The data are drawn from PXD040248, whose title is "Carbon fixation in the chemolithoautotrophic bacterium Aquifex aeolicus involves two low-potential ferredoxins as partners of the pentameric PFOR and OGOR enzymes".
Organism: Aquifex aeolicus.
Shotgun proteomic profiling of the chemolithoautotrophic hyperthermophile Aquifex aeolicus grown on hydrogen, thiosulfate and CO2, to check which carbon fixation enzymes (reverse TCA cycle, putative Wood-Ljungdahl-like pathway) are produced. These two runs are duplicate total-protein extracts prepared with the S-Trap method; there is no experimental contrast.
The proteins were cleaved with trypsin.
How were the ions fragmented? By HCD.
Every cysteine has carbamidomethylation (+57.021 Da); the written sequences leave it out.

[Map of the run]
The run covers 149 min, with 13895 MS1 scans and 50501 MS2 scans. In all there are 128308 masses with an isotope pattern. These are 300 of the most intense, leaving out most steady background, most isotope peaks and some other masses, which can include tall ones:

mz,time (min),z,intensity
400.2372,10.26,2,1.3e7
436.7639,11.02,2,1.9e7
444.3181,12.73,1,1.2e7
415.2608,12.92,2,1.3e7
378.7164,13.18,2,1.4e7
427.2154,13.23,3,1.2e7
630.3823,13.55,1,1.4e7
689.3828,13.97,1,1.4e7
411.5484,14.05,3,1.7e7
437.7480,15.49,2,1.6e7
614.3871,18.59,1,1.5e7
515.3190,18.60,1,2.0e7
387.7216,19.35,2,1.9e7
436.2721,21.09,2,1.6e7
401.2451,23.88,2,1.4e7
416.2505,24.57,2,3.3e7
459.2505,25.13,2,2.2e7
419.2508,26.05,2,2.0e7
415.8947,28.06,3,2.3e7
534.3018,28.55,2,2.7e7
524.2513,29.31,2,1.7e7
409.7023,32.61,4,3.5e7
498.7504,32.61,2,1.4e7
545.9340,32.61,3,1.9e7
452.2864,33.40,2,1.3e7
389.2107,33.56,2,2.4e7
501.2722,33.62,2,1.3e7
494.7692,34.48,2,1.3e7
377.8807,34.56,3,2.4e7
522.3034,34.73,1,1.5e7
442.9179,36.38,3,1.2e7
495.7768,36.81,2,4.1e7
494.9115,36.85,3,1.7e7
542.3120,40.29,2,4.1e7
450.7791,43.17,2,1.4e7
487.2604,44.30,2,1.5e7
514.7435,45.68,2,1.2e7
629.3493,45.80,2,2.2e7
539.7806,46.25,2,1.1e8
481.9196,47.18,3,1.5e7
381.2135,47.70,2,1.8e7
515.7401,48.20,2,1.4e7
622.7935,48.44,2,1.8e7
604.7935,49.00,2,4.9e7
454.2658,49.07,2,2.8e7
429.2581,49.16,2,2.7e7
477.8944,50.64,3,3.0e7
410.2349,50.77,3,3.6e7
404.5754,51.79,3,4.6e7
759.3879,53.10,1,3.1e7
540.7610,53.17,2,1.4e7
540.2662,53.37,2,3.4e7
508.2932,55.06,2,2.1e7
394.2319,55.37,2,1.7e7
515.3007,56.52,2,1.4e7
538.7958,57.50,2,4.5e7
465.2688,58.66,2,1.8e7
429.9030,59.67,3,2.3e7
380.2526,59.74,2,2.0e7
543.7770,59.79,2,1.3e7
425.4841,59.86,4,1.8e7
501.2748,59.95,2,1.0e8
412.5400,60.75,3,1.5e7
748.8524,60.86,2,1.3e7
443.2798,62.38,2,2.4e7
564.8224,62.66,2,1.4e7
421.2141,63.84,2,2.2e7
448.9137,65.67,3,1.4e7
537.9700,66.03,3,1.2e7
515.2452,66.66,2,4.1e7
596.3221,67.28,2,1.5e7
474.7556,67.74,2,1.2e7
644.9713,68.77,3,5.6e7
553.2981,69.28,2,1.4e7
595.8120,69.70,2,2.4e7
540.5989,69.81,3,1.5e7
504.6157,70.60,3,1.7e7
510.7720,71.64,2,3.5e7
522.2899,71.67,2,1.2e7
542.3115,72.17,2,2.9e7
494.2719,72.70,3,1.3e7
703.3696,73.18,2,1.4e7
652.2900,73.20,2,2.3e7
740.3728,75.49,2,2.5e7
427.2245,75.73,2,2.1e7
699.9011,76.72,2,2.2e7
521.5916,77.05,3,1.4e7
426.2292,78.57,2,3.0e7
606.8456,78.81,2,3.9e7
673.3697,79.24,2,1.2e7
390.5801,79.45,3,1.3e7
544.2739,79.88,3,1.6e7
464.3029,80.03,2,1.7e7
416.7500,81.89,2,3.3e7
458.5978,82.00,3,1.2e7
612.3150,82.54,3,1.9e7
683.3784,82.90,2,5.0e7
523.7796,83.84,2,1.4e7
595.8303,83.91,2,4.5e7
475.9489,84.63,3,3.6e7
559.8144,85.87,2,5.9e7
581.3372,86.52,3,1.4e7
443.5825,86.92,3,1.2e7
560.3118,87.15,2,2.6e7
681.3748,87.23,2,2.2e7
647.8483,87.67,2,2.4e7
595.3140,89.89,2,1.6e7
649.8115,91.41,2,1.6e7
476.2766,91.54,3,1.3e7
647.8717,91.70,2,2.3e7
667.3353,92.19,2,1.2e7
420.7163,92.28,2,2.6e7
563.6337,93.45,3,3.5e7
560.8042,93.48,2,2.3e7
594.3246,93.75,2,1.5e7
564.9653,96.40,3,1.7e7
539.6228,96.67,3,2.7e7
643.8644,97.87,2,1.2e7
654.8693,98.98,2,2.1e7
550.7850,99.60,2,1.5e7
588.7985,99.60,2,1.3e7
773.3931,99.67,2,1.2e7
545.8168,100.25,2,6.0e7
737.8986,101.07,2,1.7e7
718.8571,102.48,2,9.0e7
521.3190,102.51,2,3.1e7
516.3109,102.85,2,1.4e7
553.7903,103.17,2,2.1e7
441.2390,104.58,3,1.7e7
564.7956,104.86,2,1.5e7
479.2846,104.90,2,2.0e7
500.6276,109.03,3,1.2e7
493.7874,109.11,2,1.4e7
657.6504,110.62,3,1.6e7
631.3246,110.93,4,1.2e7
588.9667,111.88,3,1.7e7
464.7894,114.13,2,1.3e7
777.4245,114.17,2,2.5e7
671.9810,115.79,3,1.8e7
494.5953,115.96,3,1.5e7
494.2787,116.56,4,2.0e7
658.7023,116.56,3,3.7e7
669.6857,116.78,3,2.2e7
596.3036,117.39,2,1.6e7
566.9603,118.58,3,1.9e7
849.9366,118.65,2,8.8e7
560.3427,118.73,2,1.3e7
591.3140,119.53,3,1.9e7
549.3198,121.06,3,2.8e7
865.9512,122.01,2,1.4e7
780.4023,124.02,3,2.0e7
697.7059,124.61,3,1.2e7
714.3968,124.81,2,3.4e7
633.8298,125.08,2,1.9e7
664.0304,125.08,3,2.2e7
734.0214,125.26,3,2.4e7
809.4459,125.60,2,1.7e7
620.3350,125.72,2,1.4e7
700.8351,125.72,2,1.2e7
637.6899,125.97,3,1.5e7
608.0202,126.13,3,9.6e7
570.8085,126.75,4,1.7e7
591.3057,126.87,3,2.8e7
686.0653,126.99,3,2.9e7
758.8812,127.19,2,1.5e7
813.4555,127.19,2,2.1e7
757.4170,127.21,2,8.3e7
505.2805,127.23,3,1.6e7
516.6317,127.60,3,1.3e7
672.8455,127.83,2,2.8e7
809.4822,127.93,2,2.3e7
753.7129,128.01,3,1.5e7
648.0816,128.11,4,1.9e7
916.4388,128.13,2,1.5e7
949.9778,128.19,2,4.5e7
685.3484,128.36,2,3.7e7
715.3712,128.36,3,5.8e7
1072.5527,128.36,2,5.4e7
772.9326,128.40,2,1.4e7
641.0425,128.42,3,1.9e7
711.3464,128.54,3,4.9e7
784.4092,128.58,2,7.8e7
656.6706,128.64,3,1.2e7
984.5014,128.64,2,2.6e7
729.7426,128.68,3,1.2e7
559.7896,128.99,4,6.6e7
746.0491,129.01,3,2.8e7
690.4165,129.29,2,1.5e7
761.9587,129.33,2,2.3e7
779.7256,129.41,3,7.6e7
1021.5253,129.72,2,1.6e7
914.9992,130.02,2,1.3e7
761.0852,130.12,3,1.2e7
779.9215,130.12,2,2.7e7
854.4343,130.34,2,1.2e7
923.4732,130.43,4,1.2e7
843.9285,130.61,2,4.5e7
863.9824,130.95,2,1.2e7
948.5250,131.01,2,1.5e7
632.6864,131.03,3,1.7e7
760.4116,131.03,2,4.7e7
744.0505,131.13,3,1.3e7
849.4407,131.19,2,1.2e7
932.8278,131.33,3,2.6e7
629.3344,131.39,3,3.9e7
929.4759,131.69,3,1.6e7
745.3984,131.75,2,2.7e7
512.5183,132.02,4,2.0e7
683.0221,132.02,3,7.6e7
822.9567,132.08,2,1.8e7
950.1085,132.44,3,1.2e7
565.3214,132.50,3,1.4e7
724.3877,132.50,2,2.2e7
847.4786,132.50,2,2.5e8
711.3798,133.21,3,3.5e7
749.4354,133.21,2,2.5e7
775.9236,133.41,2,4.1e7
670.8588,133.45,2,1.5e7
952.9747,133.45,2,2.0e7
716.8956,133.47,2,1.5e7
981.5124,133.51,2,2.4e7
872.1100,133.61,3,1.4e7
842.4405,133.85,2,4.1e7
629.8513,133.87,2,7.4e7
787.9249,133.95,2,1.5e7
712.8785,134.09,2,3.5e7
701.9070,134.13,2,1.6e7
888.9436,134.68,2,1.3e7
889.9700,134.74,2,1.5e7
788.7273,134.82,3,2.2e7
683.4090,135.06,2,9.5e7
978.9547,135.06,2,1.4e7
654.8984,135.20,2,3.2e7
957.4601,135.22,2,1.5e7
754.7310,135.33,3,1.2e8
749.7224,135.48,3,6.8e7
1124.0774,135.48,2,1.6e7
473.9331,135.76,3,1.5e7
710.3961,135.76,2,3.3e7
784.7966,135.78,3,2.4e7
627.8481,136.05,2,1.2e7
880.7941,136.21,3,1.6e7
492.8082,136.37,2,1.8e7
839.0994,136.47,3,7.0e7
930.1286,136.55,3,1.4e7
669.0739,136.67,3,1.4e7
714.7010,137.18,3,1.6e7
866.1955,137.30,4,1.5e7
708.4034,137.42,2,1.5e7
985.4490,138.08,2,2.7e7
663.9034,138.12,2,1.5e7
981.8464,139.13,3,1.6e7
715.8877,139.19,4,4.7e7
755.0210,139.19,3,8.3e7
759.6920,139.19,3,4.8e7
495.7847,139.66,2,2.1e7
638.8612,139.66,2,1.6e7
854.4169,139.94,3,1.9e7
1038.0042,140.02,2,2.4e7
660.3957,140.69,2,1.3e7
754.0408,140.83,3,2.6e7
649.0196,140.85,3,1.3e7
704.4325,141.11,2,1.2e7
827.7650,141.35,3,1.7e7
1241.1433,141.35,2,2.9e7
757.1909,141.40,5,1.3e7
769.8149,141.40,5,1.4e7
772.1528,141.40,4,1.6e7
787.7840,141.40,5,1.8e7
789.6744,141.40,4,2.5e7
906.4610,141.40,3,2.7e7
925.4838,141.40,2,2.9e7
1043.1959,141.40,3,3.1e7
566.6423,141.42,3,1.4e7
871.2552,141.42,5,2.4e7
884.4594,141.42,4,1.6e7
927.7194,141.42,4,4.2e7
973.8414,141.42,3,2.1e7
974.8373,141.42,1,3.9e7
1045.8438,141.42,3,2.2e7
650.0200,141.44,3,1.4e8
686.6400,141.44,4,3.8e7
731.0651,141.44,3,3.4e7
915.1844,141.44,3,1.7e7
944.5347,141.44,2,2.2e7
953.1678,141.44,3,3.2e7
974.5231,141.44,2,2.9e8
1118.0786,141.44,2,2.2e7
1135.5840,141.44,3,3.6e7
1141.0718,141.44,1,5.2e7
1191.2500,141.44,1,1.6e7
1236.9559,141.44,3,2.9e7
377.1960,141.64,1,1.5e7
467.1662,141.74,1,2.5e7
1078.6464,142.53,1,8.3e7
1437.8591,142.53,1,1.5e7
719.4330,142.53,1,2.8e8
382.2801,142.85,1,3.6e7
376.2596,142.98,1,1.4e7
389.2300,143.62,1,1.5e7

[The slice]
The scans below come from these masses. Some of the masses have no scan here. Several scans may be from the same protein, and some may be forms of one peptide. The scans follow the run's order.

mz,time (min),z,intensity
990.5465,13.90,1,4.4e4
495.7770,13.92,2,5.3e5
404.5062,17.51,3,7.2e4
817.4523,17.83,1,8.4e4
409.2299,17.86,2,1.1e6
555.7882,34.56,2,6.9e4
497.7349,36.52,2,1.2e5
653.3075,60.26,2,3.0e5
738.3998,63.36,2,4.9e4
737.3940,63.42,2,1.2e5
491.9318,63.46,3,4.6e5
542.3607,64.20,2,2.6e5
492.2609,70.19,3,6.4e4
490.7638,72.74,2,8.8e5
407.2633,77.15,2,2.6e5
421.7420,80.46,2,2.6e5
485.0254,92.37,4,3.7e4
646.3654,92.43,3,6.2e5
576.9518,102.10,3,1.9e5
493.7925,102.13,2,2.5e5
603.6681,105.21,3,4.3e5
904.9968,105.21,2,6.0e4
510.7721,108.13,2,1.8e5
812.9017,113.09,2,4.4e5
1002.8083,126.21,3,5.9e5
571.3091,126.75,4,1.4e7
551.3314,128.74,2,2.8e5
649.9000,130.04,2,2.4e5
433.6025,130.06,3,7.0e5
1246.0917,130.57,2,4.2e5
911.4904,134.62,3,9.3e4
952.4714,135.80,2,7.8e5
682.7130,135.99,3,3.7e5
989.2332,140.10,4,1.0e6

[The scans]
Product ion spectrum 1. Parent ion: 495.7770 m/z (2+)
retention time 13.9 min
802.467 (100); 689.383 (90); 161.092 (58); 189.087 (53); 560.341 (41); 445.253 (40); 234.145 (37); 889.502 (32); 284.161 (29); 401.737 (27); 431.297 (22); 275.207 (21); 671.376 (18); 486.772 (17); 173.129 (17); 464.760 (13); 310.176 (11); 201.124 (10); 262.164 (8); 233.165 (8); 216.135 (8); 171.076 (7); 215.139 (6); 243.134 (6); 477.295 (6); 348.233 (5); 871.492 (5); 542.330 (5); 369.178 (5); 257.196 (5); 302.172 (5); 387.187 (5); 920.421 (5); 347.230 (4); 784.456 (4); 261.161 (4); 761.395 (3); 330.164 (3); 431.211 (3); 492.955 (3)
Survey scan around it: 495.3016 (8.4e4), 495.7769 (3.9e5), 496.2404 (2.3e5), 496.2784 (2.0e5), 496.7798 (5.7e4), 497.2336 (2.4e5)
Fragment matches:
  275.21 y2
  431.30 y4
  560.34 y5
  689.38 y6
  802.47 y7
  401.74 y7++
  889.50 y8
  445.25 y8++
  189.09 b2
  302.17 b3
  431.21 b4
  257.20 y2-H2O
  542.33 y5-H2O
  671.38 y6-H2O
  784.46 y7-H2O
  871.49 y8-H2O
  171.08 b2-H2O
  284.16 b3-H2O
  161.09 a2
  486.77 precursor-H2O++
  173.13 internal-SL-CO
  201.12 internal-SL
  215.14 internal-LE-CO
  243.13 internal-LE
  330.16 internal-SLE
Interpretation: TSLEEGVKK
Confidence: 99%
From: Nucleotide sugar epimerase (nse, O67354)

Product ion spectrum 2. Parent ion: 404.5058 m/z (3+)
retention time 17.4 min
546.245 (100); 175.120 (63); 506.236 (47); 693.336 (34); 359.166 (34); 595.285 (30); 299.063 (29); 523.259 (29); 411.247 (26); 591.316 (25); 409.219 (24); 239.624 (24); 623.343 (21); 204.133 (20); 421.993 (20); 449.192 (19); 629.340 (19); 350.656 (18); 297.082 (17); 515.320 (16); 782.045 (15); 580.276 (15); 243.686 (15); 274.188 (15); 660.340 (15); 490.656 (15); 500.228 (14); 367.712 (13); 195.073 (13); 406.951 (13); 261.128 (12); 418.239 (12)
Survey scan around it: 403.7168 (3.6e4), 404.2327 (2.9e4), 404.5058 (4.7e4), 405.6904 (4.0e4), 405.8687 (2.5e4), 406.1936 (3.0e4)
Fragment matches:
  175.12 y1
  449.19 y3
  546.25 y4
  359.17 b3
  506.24 b4
Interpretation: SRDFCPNCR
Confidence: 90%
From: Archaemetzincin (aq_459, O66764)

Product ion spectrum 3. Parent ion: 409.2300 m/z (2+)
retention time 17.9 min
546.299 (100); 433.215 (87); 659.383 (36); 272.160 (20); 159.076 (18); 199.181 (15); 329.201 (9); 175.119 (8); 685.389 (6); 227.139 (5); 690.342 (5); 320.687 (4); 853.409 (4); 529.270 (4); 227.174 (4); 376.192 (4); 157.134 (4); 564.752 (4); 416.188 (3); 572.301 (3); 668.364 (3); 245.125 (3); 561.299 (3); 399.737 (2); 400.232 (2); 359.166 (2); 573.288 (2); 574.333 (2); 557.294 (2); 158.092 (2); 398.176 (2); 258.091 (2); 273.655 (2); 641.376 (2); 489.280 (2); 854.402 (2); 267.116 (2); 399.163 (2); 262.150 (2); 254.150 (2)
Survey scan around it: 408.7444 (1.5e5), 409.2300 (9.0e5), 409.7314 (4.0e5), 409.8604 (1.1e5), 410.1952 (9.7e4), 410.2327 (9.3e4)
Fragment matches:
  175.12 y1
  262.15 y2
  376.19 y3
  433.22 y4
  546.30 y5
  273.66 y5++
  659.38 y6
  159.08 b2
  272.16 b3
  158.09 y1-NH3
  245.13 y2-NH3
  359.17 y3-NH3
  416.19 y4-NH3
  529.27 y5-NH3
  641.38 y6-H2O
  254.15 b3-H2O
  199.18 internal-II-CO
  227.17 internal-II
Interpretation: SAIIGNSR
Confidence: 99%
From: YjbQ family protein (aq_1965, O67777)

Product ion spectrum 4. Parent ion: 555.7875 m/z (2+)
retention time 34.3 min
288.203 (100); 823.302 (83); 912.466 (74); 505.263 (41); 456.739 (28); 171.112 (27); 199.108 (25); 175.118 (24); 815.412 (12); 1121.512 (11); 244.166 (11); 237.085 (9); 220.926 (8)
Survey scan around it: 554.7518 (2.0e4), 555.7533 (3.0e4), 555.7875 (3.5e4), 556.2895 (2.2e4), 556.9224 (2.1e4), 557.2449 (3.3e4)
Fragment matches:
  175.12 y1
  815.41 y6
  912.47 y7
  456.74 y7++
  505.26 y8++
  199.11 b2
  171.11 a2
Interpretation: TPPEHFQVR
Confidence: 99%
From: Rhodanese domain-containing protein (aq_477, O66774)

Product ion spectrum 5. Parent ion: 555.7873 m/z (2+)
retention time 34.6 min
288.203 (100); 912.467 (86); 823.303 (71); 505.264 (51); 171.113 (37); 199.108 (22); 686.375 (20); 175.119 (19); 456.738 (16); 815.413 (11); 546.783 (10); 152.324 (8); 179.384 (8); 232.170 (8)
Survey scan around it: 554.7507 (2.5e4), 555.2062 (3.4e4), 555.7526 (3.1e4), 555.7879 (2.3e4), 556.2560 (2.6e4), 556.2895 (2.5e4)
The same precursor as scan 4 and at about the same time. The peaks in common include scan 4's b2, y1, y6, y7, y7++ and y8++.
Fragment matches:
  175.12 y1
  686.38 y5
  815.41 y6
  912.47 y7
  456.74 y7++
  505.26 y8++
  199.11 b2
  171.11 a2
  546.78 precursor-H2O++
Interpretation: TPPEHFQVR
Confidence: 99%
From: Rhodanese domain-containing protein (aq_477, O66774)

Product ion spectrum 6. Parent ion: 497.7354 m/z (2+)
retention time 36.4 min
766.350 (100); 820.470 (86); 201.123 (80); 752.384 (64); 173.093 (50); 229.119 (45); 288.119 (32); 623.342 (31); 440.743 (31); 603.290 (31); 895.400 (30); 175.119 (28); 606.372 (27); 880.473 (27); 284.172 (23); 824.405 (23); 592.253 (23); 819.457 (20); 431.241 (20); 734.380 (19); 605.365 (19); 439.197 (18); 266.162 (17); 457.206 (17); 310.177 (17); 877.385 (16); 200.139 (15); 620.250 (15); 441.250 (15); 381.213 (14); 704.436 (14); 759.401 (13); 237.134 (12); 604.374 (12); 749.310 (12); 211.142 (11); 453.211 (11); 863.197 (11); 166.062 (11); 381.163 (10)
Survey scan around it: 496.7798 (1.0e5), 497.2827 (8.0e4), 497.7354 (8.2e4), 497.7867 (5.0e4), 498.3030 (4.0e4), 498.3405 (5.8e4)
Fragment matches:
  284.17 y2
  431.24 y3
  603.29 y5
  766.35 y6
  895.40 y7
  229.12 b2
  266.16 y2-H2O
  877.39 y7-H2O
  439.20 y7-H2O++
  201.12 a2
Interpretation: VEYGDFHK
Confidence: 99%
From: Nucleotide sugar epimerase (nse, O67354)

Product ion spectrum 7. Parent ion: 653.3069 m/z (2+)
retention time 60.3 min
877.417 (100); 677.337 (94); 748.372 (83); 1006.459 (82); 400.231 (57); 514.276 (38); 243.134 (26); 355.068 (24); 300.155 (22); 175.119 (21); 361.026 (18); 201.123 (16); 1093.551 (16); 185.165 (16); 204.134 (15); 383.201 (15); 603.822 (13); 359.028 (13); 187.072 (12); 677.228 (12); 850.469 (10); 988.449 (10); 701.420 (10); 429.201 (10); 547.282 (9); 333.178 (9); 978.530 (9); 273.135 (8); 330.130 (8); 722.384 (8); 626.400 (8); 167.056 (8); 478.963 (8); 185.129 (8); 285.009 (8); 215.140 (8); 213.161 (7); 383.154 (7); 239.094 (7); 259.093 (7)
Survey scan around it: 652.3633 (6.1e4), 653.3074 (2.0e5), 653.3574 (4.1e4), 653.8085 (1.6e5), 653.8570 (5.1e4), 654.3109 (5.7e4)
Fragment matches:
  175.12 y1
  400.23 y3
  514.28 y4
  677.34 y5
  748.37 y6
  877.42 y7
  1006.46 y8
  187.07 b2
  300.16 b3
  429.20 b4
  383.20 y3-NH3
  988.45 y8-H2O
  215.14 internal-IE-CO
  243.13 internal-IE
  259.09 internal-EE
  330.13 internal-EEA
Interpretation: ADIEEAYNPQR
Confidence: 99%
From: Archaemetzincin (aq_459, O66764)

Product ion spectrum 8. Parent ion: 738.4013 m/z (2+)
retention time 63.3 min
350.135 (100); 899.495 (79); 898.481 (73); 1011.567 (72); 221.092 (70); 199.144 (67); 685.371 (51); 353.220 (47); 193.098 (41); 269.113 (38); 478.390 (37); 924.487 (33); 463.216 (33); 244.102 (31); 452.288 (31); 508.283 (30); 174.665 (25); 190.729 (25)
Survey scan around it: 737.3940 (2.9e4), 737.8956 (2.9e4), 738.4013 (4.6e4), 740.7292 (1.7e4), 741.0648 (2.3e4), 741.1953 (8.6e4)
Fragment matches:
  685.37 y6
  898.48 y8
  1011.57 y9
  221.09 b2
  350.14 b3
  463.22 b4
  193.10 a2
Interpretation: GYEIINVGNNKPR via the M+2 peak
Confidence: 85%
From: Nucleotide sugar epimerase (nse, O67354)

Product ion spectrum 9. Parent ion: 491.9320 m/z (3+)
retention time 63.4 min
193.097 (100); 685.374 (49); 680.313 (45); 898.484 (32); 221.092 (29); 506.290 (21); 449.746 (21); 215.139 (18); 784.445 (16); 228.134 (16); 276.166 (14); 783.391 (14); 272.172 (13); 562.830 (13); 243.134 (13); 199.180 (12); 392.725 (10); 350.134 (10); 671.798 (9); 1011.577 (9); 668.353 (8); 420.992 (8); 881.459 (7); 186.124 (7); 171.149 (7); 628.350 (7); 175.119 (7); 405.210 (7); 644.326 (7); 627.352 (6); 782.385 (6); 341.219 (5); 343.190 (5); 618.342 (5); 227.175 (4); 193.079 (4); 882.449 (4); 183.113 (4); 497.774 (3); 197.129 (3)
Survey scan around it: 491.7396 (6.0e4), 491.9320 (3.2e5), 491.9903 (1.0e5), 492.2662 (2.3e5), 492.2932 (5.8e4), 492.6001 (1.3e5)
Fragment matches:
  175.12 y1
  272.17 y2
  628.35 y5
  685.37 y6
  343.19 y6++
  784.45 y7
  392.73 y7++
  898.48 y8
  449.75 y8++
  1011.58 y9
  506.29 y9++
  562.83 y10++
  627.35 y11++
  221.09 b2
  350.13 b3
  668.35 y6-NH3
  881.46 y8-NH3
  497.77 y9-NH3++
  618.34 y11-H2O++
  193.10 a2
  199.18 internal-II-CO
  215.14 internal-EI-CO
  227.18 internal-II
  228.13 internal-IN
  243.13 internal-EI
  341.22 internal-IIN
Interpretation: GYEIINVGNNKPR
Confidence: 99%
From: Nucleotide sugar epimerase (nse, O67354)

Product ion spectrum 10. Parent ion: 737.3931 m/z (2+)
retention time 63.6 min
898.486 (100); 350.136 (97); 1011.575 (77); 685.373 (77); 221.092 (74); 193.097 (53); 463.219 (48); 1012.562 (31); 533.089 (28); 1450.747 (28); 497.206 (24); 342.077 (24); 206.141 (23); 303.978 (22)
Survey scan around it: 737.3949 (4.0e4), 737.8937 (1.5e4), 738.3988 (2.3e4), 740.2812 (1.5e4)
Same neutral mass as scan 9, at another charge and at about the same time. The peaks in common include that scan's b2, b3, y6, y8 and y9.
Fragment matches:
  685.37 y6
  898.49 y8
  1011.58 y9
  221.09 b2
  350.14 b3
  463.22 b4
  193.10 a2
Interpretation: GYEIINVGNNKPR
Confidence: 90%
From: Nucleotide sugar epimerase (nse, O67354)

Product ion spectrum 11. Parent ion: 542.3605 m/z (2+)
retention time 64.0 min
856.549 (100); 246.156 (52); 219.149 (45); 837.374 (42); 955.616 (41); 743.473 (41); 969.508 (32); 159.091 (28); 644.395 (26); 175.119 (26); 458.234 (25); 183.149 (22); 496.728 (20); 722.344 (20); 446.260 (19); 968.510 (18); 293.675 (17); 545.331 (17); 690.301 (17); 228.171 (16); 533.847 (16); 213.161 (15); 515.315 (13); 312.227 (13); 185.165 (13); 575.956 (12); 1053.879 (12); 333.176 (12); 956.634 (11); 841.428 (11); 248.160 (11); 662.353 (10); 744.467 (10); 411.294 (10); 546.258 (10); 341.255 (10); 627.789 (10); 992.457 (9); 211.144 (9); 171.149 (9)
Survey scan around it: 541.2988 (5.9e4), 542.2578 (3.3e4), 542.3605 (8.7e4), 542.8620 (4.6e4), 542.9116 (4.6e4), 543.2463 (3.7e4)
Fragment matches:
  333.18 y3
  446.26 y4
  545.33 y5
  644.40 y6
  743.47 y7
  856.55 y8
  955.62 y9
  228.17 b2
  341.26 b3
  211.14 b2-NH3
  533.85 precursor-NH3++
  312.23 internal-VIV
  411.29 internal-VIVV
Interpretation: KVIVVVLGEK
Confidence: 99%
From: YjbQ family protein (aq_1965, O67777)

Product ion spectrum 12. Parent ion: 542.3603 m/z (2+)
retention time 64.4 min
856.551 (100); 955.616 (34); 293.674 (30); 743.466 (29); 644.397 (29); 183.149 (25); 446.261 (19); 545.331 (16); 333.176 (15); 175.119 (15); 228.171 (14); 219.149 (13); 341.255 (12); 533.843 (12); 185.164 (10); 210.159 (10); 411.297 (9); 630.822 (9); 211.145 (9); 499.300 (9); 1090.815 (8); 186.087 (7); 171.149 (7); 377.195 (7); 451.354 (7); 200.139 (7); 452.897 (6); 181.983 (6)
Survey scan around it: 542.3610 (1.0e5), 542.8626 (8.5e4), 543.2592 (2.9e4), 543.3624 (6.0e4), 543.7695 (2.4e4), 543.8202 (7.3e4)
Same precursor as scan 11 and at about the same time. Recurring here: scan 11's b3, y3, y4, y5, y6, y7, y8 and y9.
Fragment matches:
  333.18 y3
  446.26 y4
  545.33 y5
  644.40 y6
  743.47 y7
  856.55 y8
  955.62 y9
  228.17 b2
  341.26 b3
  210.16 b2-H2O
  211.15 b2-NH3
  533.84 precursor-NH3++
  411.30 internal-VIVV
Interpretation: KVIVVVLGEK
Confidence: 99%
From: YjbQ family protein (aq_1965, O67777)

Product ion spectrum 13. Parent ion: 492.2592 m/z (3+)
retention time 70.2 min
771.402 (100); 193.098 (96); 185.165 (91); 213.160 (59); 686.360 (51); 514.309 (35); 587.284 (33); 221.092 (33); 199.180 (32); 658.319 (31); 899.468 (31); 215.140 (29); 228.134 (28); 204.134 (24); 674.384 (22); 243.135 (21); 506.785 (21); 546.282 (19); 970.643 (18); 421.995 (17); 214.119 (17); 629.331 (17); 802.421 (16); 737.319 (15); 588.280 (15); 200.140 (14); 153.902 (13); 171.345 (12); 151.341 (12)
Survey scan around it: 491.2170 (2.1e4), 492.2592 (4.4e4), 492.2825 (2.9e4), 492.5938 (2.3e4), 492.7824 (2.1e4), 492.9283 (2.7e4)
Against scan 9, this peptide measures about 0.98 Da heavier. Shared peaks include scan 9's b2. Shifted by that mass, divided by the ion's charge: scan 9's y5 to 629.33, y6 to 686.36, y8 to 899.47, y9++ to 506.79.
Fragment matches:
  514.31 y4
  629.33 y5
  686.36 y6
  899.47 y8
  506.79 y9++
  221.09 b2
  771.40 b7-H2O
  193.10 a2
  200.14 internal-IN-CO
  214.12 internal-NV
  215.14 internal-EI-CO
  228.13 internal-IN
  243.14 internal-EI
Interpretation: GYEIINVGN[Deamidated]NKPR
Confidence: 95%
Alternatives: GYEIINVGNN[Deamidated]KPR 5%
The doubt is over which residue is modified.
From: Nucleotide sugar epimerase (nse, O67354)

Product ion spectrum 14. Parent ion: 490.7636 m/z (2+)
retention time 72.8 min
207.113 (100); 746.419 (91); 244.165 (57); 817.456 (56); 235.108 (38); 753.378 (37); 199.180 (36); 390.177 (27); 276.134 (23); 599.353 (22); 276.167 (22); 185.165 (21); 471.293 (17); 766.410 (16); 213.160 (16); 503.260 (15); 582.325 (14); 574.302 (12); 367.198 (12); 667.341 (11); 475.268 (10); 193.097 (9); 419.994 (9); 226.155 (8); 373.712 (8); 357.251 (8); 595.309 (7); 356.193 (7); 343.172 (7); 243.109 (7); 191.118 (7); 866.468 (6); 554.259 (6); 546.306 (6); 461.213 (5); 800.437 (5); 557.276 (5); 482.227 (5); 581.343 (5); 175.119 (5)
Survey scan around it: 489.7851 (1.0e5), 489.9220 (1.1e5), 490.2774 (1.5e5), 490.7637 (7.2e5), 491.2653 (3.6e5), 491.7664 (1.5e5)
Fragment matches:
  244.17 y2
  357.25 y3
  471.29 y4
  599.35 y5
  746.42 y6
  373.71 y6++
  817.46 y7
  235.11 b2
  226.16 y2-H2O
  582.33 y5-NH3
  800.44 y7-NH3
  207.11 a2
  243.11 internal-QN
  276.13 internal-FQ
  356.19 internal-QNL
  390.18 internal-FQN
  461.21 internal-AFQN
  503.26 internal-FQNL
Interpretation: YAFQNLPK
Confidence: 99%
From: Rhodanese domain-containing protein (aq_477, O66774)

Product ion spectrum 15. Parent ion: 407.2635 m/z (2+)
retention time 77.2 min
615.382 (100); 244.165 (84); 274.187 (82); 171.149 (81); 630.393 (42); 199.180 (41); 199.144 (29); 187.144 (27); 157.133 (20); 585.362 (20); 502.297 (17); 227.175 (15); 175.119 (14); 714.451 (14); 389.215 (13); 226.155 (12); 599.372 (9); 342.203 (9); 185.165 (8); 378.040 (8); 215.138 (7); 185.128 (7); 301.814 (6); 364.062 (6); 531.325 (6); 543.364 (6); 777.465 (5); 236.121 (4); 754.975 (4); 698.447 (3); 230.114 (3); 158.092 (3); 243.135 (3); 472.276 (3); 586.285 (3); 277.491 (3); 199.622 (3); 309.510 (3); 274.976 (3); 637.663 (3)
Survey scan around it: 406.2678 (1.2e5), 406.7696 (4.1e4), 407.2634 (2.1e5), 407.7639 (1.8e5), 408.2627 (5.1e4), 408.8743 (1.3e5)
Fragment matches:
  175.12 y1
  274.19 y2
  389.22 y3
  502.30 y4
  615.38 y5
  714.45 y6
  199.14 b2
  158.09 y1-NH3
  171.15 a2
  199.18 internal-LL-CO
  227.18 internal-LL
  342.20 internal-LLD
Interpretation: VVLLDVR
Confidence: 99%
From: Rhodanese domain-containing protein (aq_477, O66774)

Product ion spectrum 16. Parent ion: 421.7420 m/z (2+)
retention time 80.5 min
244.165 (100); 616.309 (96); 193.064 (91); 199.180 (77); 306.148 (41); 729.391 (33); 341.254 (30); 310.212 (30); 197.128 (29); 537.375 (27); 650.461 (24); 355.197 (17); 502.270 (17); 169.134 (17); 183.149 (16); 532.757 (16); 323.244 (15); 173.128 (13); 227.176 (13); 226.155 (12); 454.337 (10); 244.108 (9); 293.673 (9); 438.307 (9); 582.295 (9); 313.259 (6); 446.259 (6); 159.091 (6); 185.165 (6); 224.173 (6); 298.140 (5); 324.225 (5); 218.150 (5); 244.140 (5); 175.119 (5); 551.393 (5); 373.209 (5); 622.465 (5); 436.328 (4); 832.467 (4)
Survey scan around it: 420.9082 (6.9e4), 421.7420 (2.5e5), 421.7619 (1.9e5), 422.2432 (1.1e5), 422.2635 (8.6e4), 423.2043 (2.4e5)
Fragment matches:
  244.17 y2
  373.21 y3
  616.31 y5
  729.39 y6
  227.18 b2
  226.16 y2-H2O
  355.20 y3-H2O
  199.18 a2
  244.11 internal-GW
  159.09 imm W
Interpretation: LLGWEPK
Confidence: 95%
From: Nucleotide sugar epimerase (nse, O67354)

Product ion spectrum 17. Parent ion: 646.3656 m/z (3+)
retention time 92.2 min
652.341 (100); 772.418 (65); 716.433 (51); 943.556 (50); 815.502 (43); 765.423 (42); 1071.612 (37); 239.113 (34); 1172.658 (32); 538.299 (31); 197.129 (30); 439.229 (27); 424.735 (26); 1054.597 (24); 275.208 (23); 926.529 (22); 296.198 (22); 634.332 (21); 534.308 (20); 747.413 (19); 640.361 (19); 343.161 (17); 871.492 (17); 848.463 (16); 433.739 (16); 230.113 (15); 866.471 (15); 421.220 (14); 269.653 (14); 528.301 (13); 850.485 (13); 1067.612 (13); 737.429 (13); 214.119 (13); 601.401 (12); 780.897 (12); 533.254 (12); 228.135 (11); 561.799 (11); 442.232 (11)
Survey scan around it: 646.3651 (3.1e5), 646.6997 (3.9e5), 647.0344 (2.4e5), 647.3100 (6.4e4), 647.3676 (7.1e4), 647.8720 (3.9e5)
Fragment matches:
  275.21 y2
  601.40 y5
  716.43 y6
  815.50 y7
  943.56 y8
  1071.61 y9
  1172.66 y10
  239.11 b2
  439.23 b4
  538.30 b5
  269.65 b5++
  652.34 b6
  765.42 b7
  866.47 b8
  433.74 b8++
  561.80 b10++
  926.53 y8-NH3
  1054.60 y9-NH3
  421.22 b4-H2O
  634.33 b6-H2O
  747.41 b7-H2O
  848.46 b8-H2O
  424.74 b8-H2O++
  737.43 a7
  640.36 precursor-H2O+++
  214.12 internal-VN
  228.14 internal-NI
  230.11 internal-TQ
  343.16 internal-QVD
  442.23 internal-VDQV
Interpretation: HTSIVNITQQVDQVVKK
Confidence: 99%
From: YjbQ family protein (aq_1965, O67777)

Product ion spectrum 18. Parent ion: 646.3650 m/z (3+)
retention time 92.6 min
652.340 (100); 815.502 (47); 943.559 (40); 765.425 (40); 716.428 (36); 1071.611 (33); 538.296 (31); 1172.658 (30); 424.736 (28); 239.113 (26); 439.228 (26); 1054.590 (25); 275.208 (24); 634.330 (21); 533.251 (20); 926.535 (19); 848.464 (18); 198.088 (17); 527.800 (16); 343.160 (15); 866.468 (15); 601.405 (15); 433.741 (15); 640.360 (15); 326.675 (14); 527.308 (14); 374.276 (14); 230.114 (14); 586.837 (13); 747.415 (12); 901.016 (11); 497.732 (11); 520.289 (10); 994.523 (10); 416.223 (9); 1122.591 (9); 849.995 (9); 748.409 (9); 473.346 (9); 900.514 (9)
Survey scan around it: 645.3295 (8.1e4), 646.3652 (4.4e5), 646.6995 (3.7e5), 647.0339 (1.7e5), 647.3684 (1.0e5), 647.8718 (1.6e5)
The same precursor as scan 17 and at about the same time. Recurring here: that scan's b8++, y2, y5, y6, y7, y8, y9 and y10.
Fragment matches:
  275.21 y2
  374.28 y3
  473.35 y4
  601.41 y5
  716.43 y6
  815.50 y7
  943.56 y8
  1071.61 y9
  1172.66 y10
  586.84 y10++
  850.00 y15++
  900.51 y16++
  239.11 b2
  439.23 b4
  538.30 b5
  652.34 b6
  326.68 b6++
  765.43 b7
  866.47 b8
  433.74 b8++
  994.52 b9
  1122.59 b10
  926.54 y8-NH3
  1054.59 y9-NH3
  527.31 y9-H2O++
  527.80 y9-NH3++
  520.29 b5-H2O
  634.33 b6-H2O
  747.42 b7-H2O
  748.41 b7-NH3
  848.46 b8-H2O
  424.74 b8-H2O++
  640.36 precursor-H2O+++
  230.11 internal-TQ
  343.16 internal-QVD
  901.02 y16++ M+1
Interpretation: HTSIVNITQQVDQVVKK
Confidence: 99%
From: YjbQ family protein (aq_1965, O67777)

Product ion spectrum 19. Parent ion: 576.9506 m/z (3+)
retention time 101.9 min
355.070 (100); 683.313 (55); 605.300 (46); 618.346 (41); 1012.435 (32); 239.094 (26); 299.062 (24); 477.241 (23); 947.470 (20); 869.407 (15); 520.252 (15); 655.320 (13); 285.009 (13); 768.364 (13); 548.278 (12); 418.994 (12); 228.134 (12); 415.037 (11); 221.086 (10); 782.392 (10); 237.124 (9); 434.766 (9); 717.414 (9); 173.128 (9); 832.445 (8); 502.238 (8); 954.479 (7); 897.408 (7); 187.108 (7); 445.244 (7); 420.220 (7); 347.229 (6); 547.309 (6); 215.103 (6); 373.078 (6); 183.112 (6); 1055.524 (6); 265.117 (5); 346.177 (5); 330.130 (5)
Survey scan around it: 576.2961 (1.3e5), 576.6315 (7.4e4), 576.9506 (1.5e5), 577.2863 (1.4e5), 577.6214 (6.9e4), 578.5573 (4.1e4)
Fragment matches:
  347.23 y3
  547.31 y5
  618.35 y6
  717.41 y7
  832.45 y8
  947.47 y9
  605.30 y11++
  520.25 b4
  683.31 b5
  782.39 b6
  897.41 b7
  1012.44 b8
  502.24 b4-H2O
  655.32 a5
  187.11 internal-VD-CO
  215.10 internal-VD
  237.12 internal-TY-CO
  265.12 internal-TY
  330.13 internal-VDD
Interpretation: RDFTYVDDVAEATVK
Confidence: 99%
From: Nucleotide sugar epimerase (nse, O67354)
Probably co-isolated: LNPTFVSVTYGAGGSTR (3+), giving b2 228.13, y4 420.22, y5 477.24, y6 548.28, y8 768.36, y9 869.41

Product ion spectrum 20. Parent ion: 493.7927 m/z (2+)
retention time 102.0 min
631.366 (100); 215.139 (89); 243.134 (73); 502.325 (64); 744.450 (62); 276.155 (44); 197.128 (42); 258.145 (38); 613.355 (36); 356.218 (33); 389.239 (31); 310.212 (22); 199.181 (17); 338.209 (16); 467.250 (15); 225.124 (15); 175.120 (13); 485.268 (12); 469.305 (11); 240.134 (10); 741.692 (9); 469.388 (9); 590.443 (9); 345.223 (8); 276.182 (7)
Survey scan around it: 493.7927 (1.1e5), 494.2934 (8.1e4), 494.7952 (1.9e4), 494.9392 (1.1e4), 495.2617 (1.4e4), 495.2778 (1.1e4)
Fragment matches:
  276.16 y2
  389.24 y3
  502.33 y4
  631.37 y5
  744.45 y6
  243.13 b2
  356.22 b3
  258.15 y2-H2O
  613.36 y5-H2O
  225.12 b2-H2O
  338.21 b3-H2O
  467.25 b4-H2O
  215.14 a2
  469.31 internal-LIEL
Interpretation: ELIELIEK
Confidence: 99%
From: Nucleotide sugar epimerase (nse, O67354)

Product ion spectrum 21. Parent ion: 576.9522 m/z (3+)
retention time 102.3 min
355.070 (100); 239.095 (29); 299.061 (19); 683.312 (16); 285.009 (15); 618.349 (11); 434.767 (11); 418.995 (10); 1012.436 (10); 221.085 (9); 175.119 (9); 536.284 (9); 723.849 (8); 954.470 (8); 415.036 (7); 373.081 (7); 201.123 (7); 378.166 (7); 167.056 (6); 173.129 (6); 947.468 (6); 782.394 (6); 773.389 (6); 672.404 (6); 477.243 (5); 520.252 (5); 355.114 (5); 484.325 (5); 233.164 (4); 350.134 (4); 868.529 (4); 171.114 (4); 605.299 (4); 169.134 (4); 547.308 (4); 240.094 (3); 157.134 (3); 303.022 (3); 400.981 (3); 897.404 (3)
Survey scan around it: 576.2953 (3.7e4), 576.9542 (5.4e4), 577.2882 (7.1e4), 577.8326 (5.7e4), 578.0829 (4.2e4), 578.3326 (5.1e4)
The same precursor as scan 19 and at about the same time. Shared peaks include scan 19's b5, b6, b7, b8, y5, y6, y9 and y11++.
Fragment matches:
  547.31 y5
  618.35 y6
  947.47 y9
  605.30 y11++
  520.25 b4
  683.31 b5
  782.39 b6
  897.40 b7
  1012.44 b8
  201.12 y4-NH3++
Interpretation: RDFTYVDDVAEATVK
Confidence: 99%
From: Nucleotide sugar epimerase (nse, O67354)

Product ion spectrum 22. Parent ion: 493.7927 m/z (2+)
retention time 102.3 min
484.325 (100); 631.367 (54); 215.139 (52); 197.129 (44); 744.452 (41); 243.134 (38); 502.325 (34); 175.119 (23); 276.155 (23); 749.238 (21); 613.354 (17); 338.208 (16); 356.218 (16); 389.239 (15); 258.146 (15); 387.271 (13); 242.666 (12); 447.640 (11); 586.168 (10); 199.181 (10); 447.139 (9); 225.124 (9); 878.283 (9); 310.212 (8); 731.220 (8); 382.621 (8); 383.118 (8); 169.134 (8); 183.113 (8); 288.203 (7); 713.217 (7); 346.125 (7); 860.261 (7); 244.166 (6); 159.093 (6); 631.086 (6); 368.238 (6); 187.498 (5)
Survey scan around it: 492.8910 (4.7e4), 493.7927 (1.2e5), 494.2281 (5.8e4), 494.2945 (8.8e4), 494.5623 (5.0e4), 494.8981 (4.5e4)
Same precursor as scan 20 and at about the same time. The peaks in common include that scan's b2, b3, y2, y3, y4, y5 and y6.
Fragment matches:
  276.16 y2
  389.24 y3
  502.33 y4
  631.37 y5
  744.45 y6
  243.13 b2
  356.22 b3
  258.15 y2-H2O
  613.35 y5-H2O
  225.12 b2-H2O
  338.21 b3-H2O
  215.14 a2
Interpretation: ELIELIEK
Confidence: 99%
From: Nucleotide sugar epimerase (nse, O67354)

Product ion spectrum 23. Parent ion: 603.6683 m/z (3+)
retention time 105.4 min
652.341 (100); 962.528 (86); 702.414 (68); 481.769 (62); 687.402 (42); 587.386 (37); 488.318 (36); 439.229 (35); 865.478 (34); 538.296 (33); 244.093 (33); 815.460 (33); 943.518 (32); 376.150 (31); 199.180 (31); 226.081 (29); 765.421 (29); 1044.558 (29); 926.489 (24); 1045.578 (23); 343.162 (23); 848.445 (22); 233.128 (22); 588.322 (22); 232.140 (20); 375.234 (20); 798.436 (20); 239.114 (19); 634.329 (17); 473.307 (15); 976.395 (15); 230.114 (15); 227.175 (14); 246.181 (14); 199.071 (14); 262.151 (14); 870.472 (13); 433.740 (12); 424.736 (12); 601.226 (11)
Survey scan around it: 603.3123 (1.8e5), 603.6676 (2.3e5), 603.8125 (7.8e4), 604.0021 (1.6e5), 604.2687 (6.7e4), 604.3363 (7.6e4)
Compared with scan 18, this peptide measures about 128.09 Da lighter. The peaks in common include that scan's b2, b4, b5, b6, b7 and b8++. Moved by the same mass: scan 18's y3 to 246.18 (y2 here), y5 to 473.31 (y4 here), y7 to 687.40 (y6 here), y8 to 815.46 (y7 here), y9 to 943.52 (y8 here).
Fragment matches:
  246.18 y2
  473.31 y4
  687.40 y6
  815.46 y7
  943.52 y8
  1044.56 y9
  239.11 b2
  439.23 b4
  538.30 b5
  652.34 b6
  765.42 b7
  433.74 b8++
  798.44 y7-NH3
  926.49 y8-NH3
  634.33 b6-H2O
  424.74 b8-H2O++
  230.11 internal-TQ
  244.09 internal-DQ
  343.16 internal-QVD
Interpretation: HTSIVNITQQVDQVVK
Confidence: 99%
From: YjbQ family protein (aq_1965, O67777)

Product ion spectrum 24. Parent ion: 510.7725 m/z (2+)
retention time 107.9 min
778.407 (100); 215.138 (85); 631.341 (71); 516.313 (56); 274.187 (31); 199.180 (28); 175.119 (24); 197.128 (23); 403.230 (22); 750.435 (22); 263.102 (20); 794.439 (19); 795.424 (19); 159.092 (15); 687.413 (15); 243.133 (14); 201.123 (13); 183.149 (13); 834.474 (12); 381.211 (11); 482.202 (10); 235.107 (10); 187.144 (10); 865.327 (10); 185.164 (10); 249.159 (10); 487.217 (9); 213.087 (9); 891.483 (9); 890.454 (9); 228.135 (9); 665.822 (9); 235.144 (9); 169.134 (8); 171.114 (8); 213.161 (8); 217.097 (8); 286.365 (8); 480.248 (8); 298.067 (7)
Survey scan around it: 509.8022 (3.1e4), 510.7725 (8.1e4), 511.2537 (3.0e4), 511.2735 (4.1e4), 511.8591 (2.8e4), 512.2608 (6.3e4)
Fragment matches:
  175.12 y1
  274.19 y2
  403.23 y3
  516.31 y4
  631.34 y5
  778.41 y6
  891.48 y7
  243.13 b2
  487.22 b4-H2O
  215.14 a2
  235.11 internal-FD-CO
  263.10 internal-FD
Interpretation: EIFDLEVR
Confidence: 99%
From: Archaemetzincin (aq_459, O66764)

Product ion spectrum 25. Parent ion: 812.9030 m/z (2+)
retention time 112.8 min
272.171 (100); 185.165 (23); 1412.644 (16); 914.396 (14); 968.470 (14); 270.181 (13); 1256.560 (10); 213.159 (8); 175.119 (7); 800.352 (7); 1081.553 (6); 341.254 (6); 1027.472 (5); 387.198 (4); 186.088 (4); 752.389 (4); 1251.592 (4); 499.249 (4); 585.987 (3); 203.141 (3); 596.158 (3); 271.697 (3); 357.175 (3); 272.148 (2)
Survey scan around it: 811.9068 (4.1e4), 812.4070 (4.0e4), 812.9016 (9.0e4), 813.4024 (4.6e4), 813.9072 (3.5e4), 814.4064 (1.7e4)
Fragment matches:
  175.12 y1
  272.17 y2
  387.20 y3
  800.35 y6
  914.40 y7
  1027.47 y8
  1256.56 y10
  1412.64 y12
  213.16 b2
  270.18 b3
  185.17 a2
Interpretation: VIGVDNLNSYYDPR
Confidence: 99%
From: Nucleotide sugar epimerase (nse, O67354)

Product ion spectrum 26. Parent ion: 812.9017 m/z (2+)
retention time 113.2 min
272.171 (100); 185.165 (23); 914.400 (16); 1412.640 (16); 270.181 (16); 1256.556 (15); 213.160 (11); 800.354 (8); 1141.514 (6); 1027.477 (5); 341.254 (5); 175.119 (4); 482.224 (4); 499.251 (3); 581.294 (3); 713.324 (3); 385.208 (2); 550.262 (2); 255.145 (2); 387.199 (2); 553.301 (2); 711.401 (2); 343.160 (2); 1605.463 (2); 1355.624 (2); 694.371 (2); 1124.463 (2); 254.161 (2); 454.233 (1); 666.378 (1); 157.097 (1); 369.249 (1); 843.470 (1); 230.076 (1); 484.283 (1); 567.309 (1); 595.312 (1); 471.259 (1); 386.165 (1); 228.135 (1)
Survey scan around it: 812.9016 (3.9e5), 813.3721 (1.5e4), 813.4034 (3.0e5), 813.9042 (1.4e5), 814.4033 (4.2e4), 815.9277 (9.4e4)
Same precursor as scan 25 and at about the same time. The peaks in common include that scan's y1, y2, y3, y6, y7, y8, y10 and y12.
Fragment matches:
  175.12 y1
  272.17 y2
  387.20 y3
  550.26 y4
  713.32 y5
  800.35 y6
  914.40 y7
  1027.48 y8
  1141.51 y9
  1256.56 y10
  1355.62 y11
  1412.64 y12
  213.16 b2
  270.18 b3
  369.25 b4
  711.40 b7
  254.16 y2-H2O
  255.15 y2-NH3
  581.29 b6-NH3
  694.37 b7-NH3
  185.17 a2
  341.25 a4
  157.10 internal-GV
  228.14 internal-NL
  230.08 internal-DN
  343.16 internal-DNL
  385.21 internal-IGVD
  386.17 internal-GVDN
Interpretation: VIGVDNLNSYYDPR
Confidence: 99%
From: Nucleotide sugar epimerase (nse, O67354)

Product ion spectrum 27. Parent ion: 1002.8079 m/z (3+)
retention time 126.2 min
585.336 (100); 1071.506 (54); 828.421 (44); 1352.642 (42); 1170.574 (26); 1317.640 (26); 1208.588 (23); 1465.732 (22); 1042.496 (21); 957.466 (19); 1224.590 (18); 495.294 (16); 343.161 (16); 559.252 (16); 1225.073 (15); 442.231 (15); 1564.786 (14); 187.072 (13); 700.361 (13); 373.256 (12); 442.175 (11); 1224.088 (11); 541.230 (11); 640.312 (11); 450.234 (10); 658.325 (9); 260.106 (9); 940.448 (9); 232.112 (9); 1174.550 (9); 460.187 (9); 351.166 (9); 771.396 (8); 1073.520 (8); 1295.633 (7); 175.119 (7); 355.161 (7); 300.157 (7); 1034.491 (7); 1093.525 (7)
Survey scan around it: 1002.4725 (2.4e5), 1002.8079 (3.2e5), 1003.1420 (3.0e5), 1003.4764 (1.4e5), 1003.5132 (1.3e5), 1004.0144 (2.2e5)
Fragment matches:
  175.12 y1
  373.26 y3
  585.34 y5
  700.36 y6
  771.40 y7
  828.42 y8
  957.47 y9
  1071.51 y10
  1170.57 y11
  1317.64 y12
  1042.50 y19++
  1174.55 y21++
  1224.09 y22++
  940.45 y25+++
  187.07 b2
  300.16 b3
  460.19 b4
  559.25 b5
  658.33 b6
  442.18 b4-H2O
  640.31 b6-H2O
  232.11 internal-CV-CO
  260.11 internal-CV
  343.16 internal-VNE
  1224.59 y22++ M+1
Interpretation: EGICVVYTPHTTACVFVNEGADPDVVR via the M+1 peak
Confidence: 99%
From: YjbQ family protein (aq_1965, O67777)

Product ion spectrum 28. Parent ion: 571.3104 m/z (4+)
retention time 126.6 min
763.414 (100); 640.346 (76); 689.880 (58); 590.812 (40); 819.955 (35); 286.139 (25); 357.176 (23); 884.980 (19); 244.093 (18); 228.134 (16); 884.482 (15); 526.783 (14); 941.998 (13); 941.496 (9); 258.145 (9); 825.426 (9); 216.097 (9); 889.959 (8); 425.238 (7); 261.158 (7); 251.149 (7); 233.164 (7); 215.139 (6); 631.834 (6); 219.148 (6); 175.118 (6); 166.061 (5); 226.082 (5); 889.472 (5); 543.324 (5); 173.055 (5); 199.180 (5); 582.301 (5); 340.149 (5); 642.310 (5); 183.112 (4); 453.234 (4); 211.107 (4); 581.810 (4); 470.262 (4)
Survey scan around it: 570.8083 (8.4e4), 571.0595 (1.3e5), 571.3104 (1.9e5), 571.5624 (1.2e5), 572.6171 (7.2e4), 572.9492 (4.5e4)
Fragment matches: nothing assigned
Interpretation: no confident match

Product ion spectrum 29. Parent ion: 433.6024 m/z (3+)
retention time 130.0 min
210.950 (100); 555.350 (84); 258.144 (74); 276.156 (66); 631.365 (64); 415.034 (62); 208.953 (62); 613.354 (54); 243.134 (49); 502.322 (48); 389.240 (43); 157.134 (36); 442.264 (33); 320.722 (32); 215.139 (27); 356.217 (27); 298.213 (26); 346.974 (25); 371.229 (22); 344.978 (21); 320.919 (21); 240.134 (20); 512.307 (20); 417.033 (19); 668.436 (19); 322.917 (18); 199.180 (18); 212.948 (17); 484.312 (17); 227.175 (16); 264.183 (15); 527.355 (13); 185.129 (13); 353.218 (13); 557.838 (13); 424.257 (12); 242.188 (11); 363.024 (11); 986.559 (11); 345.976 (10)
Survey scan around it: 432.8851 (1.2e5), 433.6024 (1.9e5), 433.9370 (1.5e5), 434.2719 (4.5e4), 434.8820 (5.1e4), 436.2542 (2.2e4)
Against scan 20, this peptide measures about 312.21 Da heavier. Recurring here: scan 20's y2, y3, y4 and y5. Shifted by that mass: that scan's b2 to 555.35 (b5 here), b3 to 668.44 (b6 here).
Fragment matches:
  276.16 y2
  389.24 y3
  502.32 y4
  631.37 y5
  557.84 y9++
  185.13 b2
  442.26 b4
  555.35 b5
  668.44 b6
  258.14 y2-H2O
  371.23 y3-H2O
  484.31 y4-H2O
  613.35 y5-H2O
  424.26 b4-H2O
  157.13 a2
  527.36 a5
  199.18 internal-LI-CO
  215.14 internal-EL-CO
  227.18 internal-LI
  242.19 internal-LK
  243.13 internal-EL
  356.22 internal-ELI
Interpretation: ALKELIELIEK
Confidence: 99%
From: Nucleotide sugar epimerase (nse, O67354)

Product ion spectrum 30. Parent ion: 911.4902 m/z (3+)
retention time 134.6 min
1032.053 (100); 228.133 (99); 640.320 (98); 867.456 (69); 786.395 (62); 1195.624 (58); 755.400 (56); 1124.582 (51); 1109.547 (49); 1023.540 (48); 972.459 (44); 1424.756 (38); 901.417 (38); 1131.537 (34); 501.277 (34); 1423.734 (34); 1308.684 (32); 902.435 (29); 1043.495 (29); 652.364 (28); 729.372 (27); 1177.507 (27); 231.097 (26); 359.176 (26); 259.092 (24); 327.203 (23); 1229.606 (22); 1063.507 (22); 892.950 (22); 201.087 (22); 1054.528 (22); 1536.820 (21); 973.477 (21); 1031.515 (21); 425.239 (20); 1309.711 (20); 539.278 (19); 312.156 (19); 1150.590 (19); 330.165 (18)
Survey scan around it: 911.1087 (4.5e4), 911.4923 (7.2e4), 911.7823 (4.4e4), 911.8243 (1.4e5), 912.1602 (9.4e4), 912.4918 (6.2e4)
Fragment matches: nothing assigned
Interpretation: unassigned

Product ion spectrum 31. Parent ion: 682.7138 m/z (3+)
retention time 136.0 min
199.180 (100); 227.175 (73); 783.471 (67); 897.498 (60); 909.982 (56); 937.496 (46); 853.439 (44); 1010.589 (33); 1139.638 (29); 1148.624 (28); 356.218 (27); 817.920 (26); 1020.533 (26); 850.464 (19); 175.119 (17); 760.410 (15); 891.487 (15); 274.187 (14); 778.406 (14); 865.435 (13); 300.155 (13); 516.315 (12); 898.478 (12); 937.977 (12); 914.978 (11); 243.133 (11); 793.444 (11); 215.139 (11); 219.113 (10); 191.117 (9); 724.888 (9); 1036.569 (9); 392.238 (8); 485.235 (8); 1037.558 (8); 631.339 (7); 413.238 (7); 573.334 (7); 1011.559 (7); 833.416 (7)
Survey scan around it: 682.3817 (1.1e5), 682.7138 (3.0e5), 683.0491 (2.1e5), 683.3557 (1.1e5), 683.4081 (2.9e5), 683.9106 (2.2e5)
Fragment matches:
  175.12 y1
  274.19 y2
  516.32 y4
  631.34 y5
  778.41 y6
  891.49 y7
  1020.53 y8
  1148.62 y9
  724.89 y12++
  760.41 y13++
  817.92 y14++
  853.44 y15++
  909.98 y16++
  227.18 b2
  897.50 b9
  199.18 a2
  215.14 internal-EI-CO
  243.13 internal-EI
  300.16 internal-LAD
  413.24 internal-LLAD
Interpretation: LLLADASNVKEIFDLEVR via the M+1 peak
Confidence: 99%
From: Archaemetzincin (aq_459, O66764)

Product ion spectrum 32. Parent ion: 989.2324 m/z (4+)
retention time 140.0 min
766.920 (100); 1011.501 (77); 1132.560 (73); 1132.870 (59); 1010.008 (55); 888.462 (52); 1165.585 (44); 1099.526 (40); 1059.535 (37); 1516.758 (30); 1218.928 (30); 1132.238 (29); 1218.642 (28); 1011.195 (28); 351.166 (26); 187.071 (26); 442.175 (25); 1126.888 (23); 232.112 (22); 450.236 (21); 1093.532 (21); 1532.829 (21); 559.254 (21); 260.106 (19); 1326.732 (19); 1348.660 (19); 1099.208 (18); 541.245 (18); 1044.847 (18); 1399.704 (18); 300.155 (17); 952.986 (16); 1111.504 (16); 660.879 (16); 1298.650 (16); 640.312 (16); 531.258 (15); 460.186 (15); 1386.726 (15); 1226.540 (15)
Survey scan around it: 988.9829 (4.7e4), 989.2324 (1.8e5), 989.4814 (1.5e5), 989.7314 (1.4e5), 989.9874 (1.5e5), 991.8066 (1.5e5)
Fragment matches:
  660.88 y11++
  1532.83 y13
  766.92 y13++
  888.46 y16++
  952.99 y17++
  1010.01 y18++
  1059.54 y19++
  1348.66 y24++
  1044.85 y28+++
  1099.21 y29+++
  187.07 b2
  300.16 b3
  460.19 b4
  559.25 b5
  442.18 b4-H2O
  541.25 b5-H2O
  640.31 b6-H2O
  531.26 a5
  232.11 internal-CV-CO
  260.11 internal-CV
Interpretation: EGICVVYTPHTTACVFVNEGADPDVVRDIVYSLEK via the M+1 peak
Confidence: 90%
From: YjbQ family protein (aq_1965, O67777)

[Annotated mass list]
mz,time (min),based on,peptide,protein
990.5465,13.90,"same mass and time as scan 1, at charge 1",TSLEEGVKK,nse
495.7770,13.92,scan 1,TSLEEGVKK,nse
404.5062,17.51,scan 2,SRDFCPNCR,Archaemetzincin (O66764)
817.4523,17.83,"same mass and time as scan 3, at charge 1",SAIIGNSR,YjbQ family protein (O67777)
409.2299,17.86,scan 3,SAIIGNSR,YjbQ family protein (O67777)
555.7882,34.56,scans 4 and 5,TPPEHFQVR,Rhodanese domain-containing protein (O66774)
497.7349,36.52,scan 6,VEYGDFHK,nse
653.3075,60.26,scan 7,ADIEEAYNPQR,Archaemetzincin (O66764)
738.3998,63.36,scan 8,GYEIINVGNNKPR via the M+2 peak,nse
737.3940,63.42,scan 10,GYEIINVGNNKPR,nse
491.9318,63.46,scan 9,GYEIINVGNNKPR,nse
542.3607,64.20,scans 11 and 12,KVIVVVLGEK,YjbQ family protein (O67777)
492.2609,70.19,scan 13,GYEIINVGN[Deamidated]NKPR (site uncertain),nse
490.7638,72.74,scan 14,YAFQNLPK,Rhodanese domain-containing protein (O66774)
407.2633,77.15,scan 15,VVLLDVR,Rhodanese domain-containing protein (O66774)
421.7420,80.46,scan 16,LLGWEPK,nse
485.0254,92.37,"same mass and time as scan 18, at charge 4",HTSIVNITQQVDQVVKK,YjbQ family protein (O67777)
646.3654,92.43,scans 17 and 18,HTSIVNITQQVDQVVKK,YjbQ family protein (O67777)
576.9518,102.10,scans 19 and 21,RDFTYVDDVAEATVK,nse
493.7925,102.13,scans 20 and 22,ELIELIEK,nse
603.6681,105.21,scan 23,HTSIVNITQQVDQVVK,YjbQ family protein (O67777)
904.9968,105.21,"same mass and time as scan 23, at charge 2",HTSIVNITQQVDQVVK,YjbQ family protein (O67777)
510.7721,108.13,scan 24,EIFDLEVR,Archaemetzincin (O66764)
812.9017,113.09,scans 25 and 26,VIGVDNLNSYYDPR,nse
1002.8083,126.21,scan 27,EGICVVYTPHTTACVFVNEGADPDVVR via the M+1 peak,YjbQ family protein (O67777)
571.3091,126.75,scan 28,not assigned,-
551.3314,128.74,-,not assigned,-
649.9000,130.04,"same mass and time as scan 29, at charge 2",ALKELIELIEK,nse
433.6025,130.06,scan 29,ALKELIELIEK,nse
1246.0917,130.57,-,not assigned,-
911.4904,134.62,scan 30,not assigned,-
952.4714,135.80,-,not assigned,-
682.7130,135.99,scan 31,LLLADASNVKEIFDLEVR via the M+1 peak,Archaemetzincin (O66764)
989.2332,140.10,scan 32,EGICVVYTPHTTACVFVNEGADPDVVRDIVYSLEK via the M+1 peak,YjbQ family protein (O67777)

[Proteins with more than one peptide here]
- Scans 1, 6, 8, 9, 10, 13, 16, 19, 20, 21, 22, 25, 26 and 29: 8 peptides of Nucleotide sugar epimerase (nse, O67354). These scans cover residues 27-40, 215-229, 235-258, 266-273 and 289-304 of its 321 residues.
- Scans 2, 7, 24 and 31: 4 peptides of Archaemetzincin (aq_459, O66764). These scans cover residues 16-33, 39-49 and 155-163 of its 174 residues.
- Scans 3, 11, 12, 17, 18, 23, 27 and 32: 6 peptides of YjbQ family protein (aq_1965, O67777). These scans cover residues 12-28, 33-67, 89-96 and 125-134 of its 134 residues.
- Scans 4, 5, 14 and 15: 3 peptides of Rhodanese domain-containing protein (aq_477, O66774). These scans cover residues 24-39 and 53-60 of its 110 residues.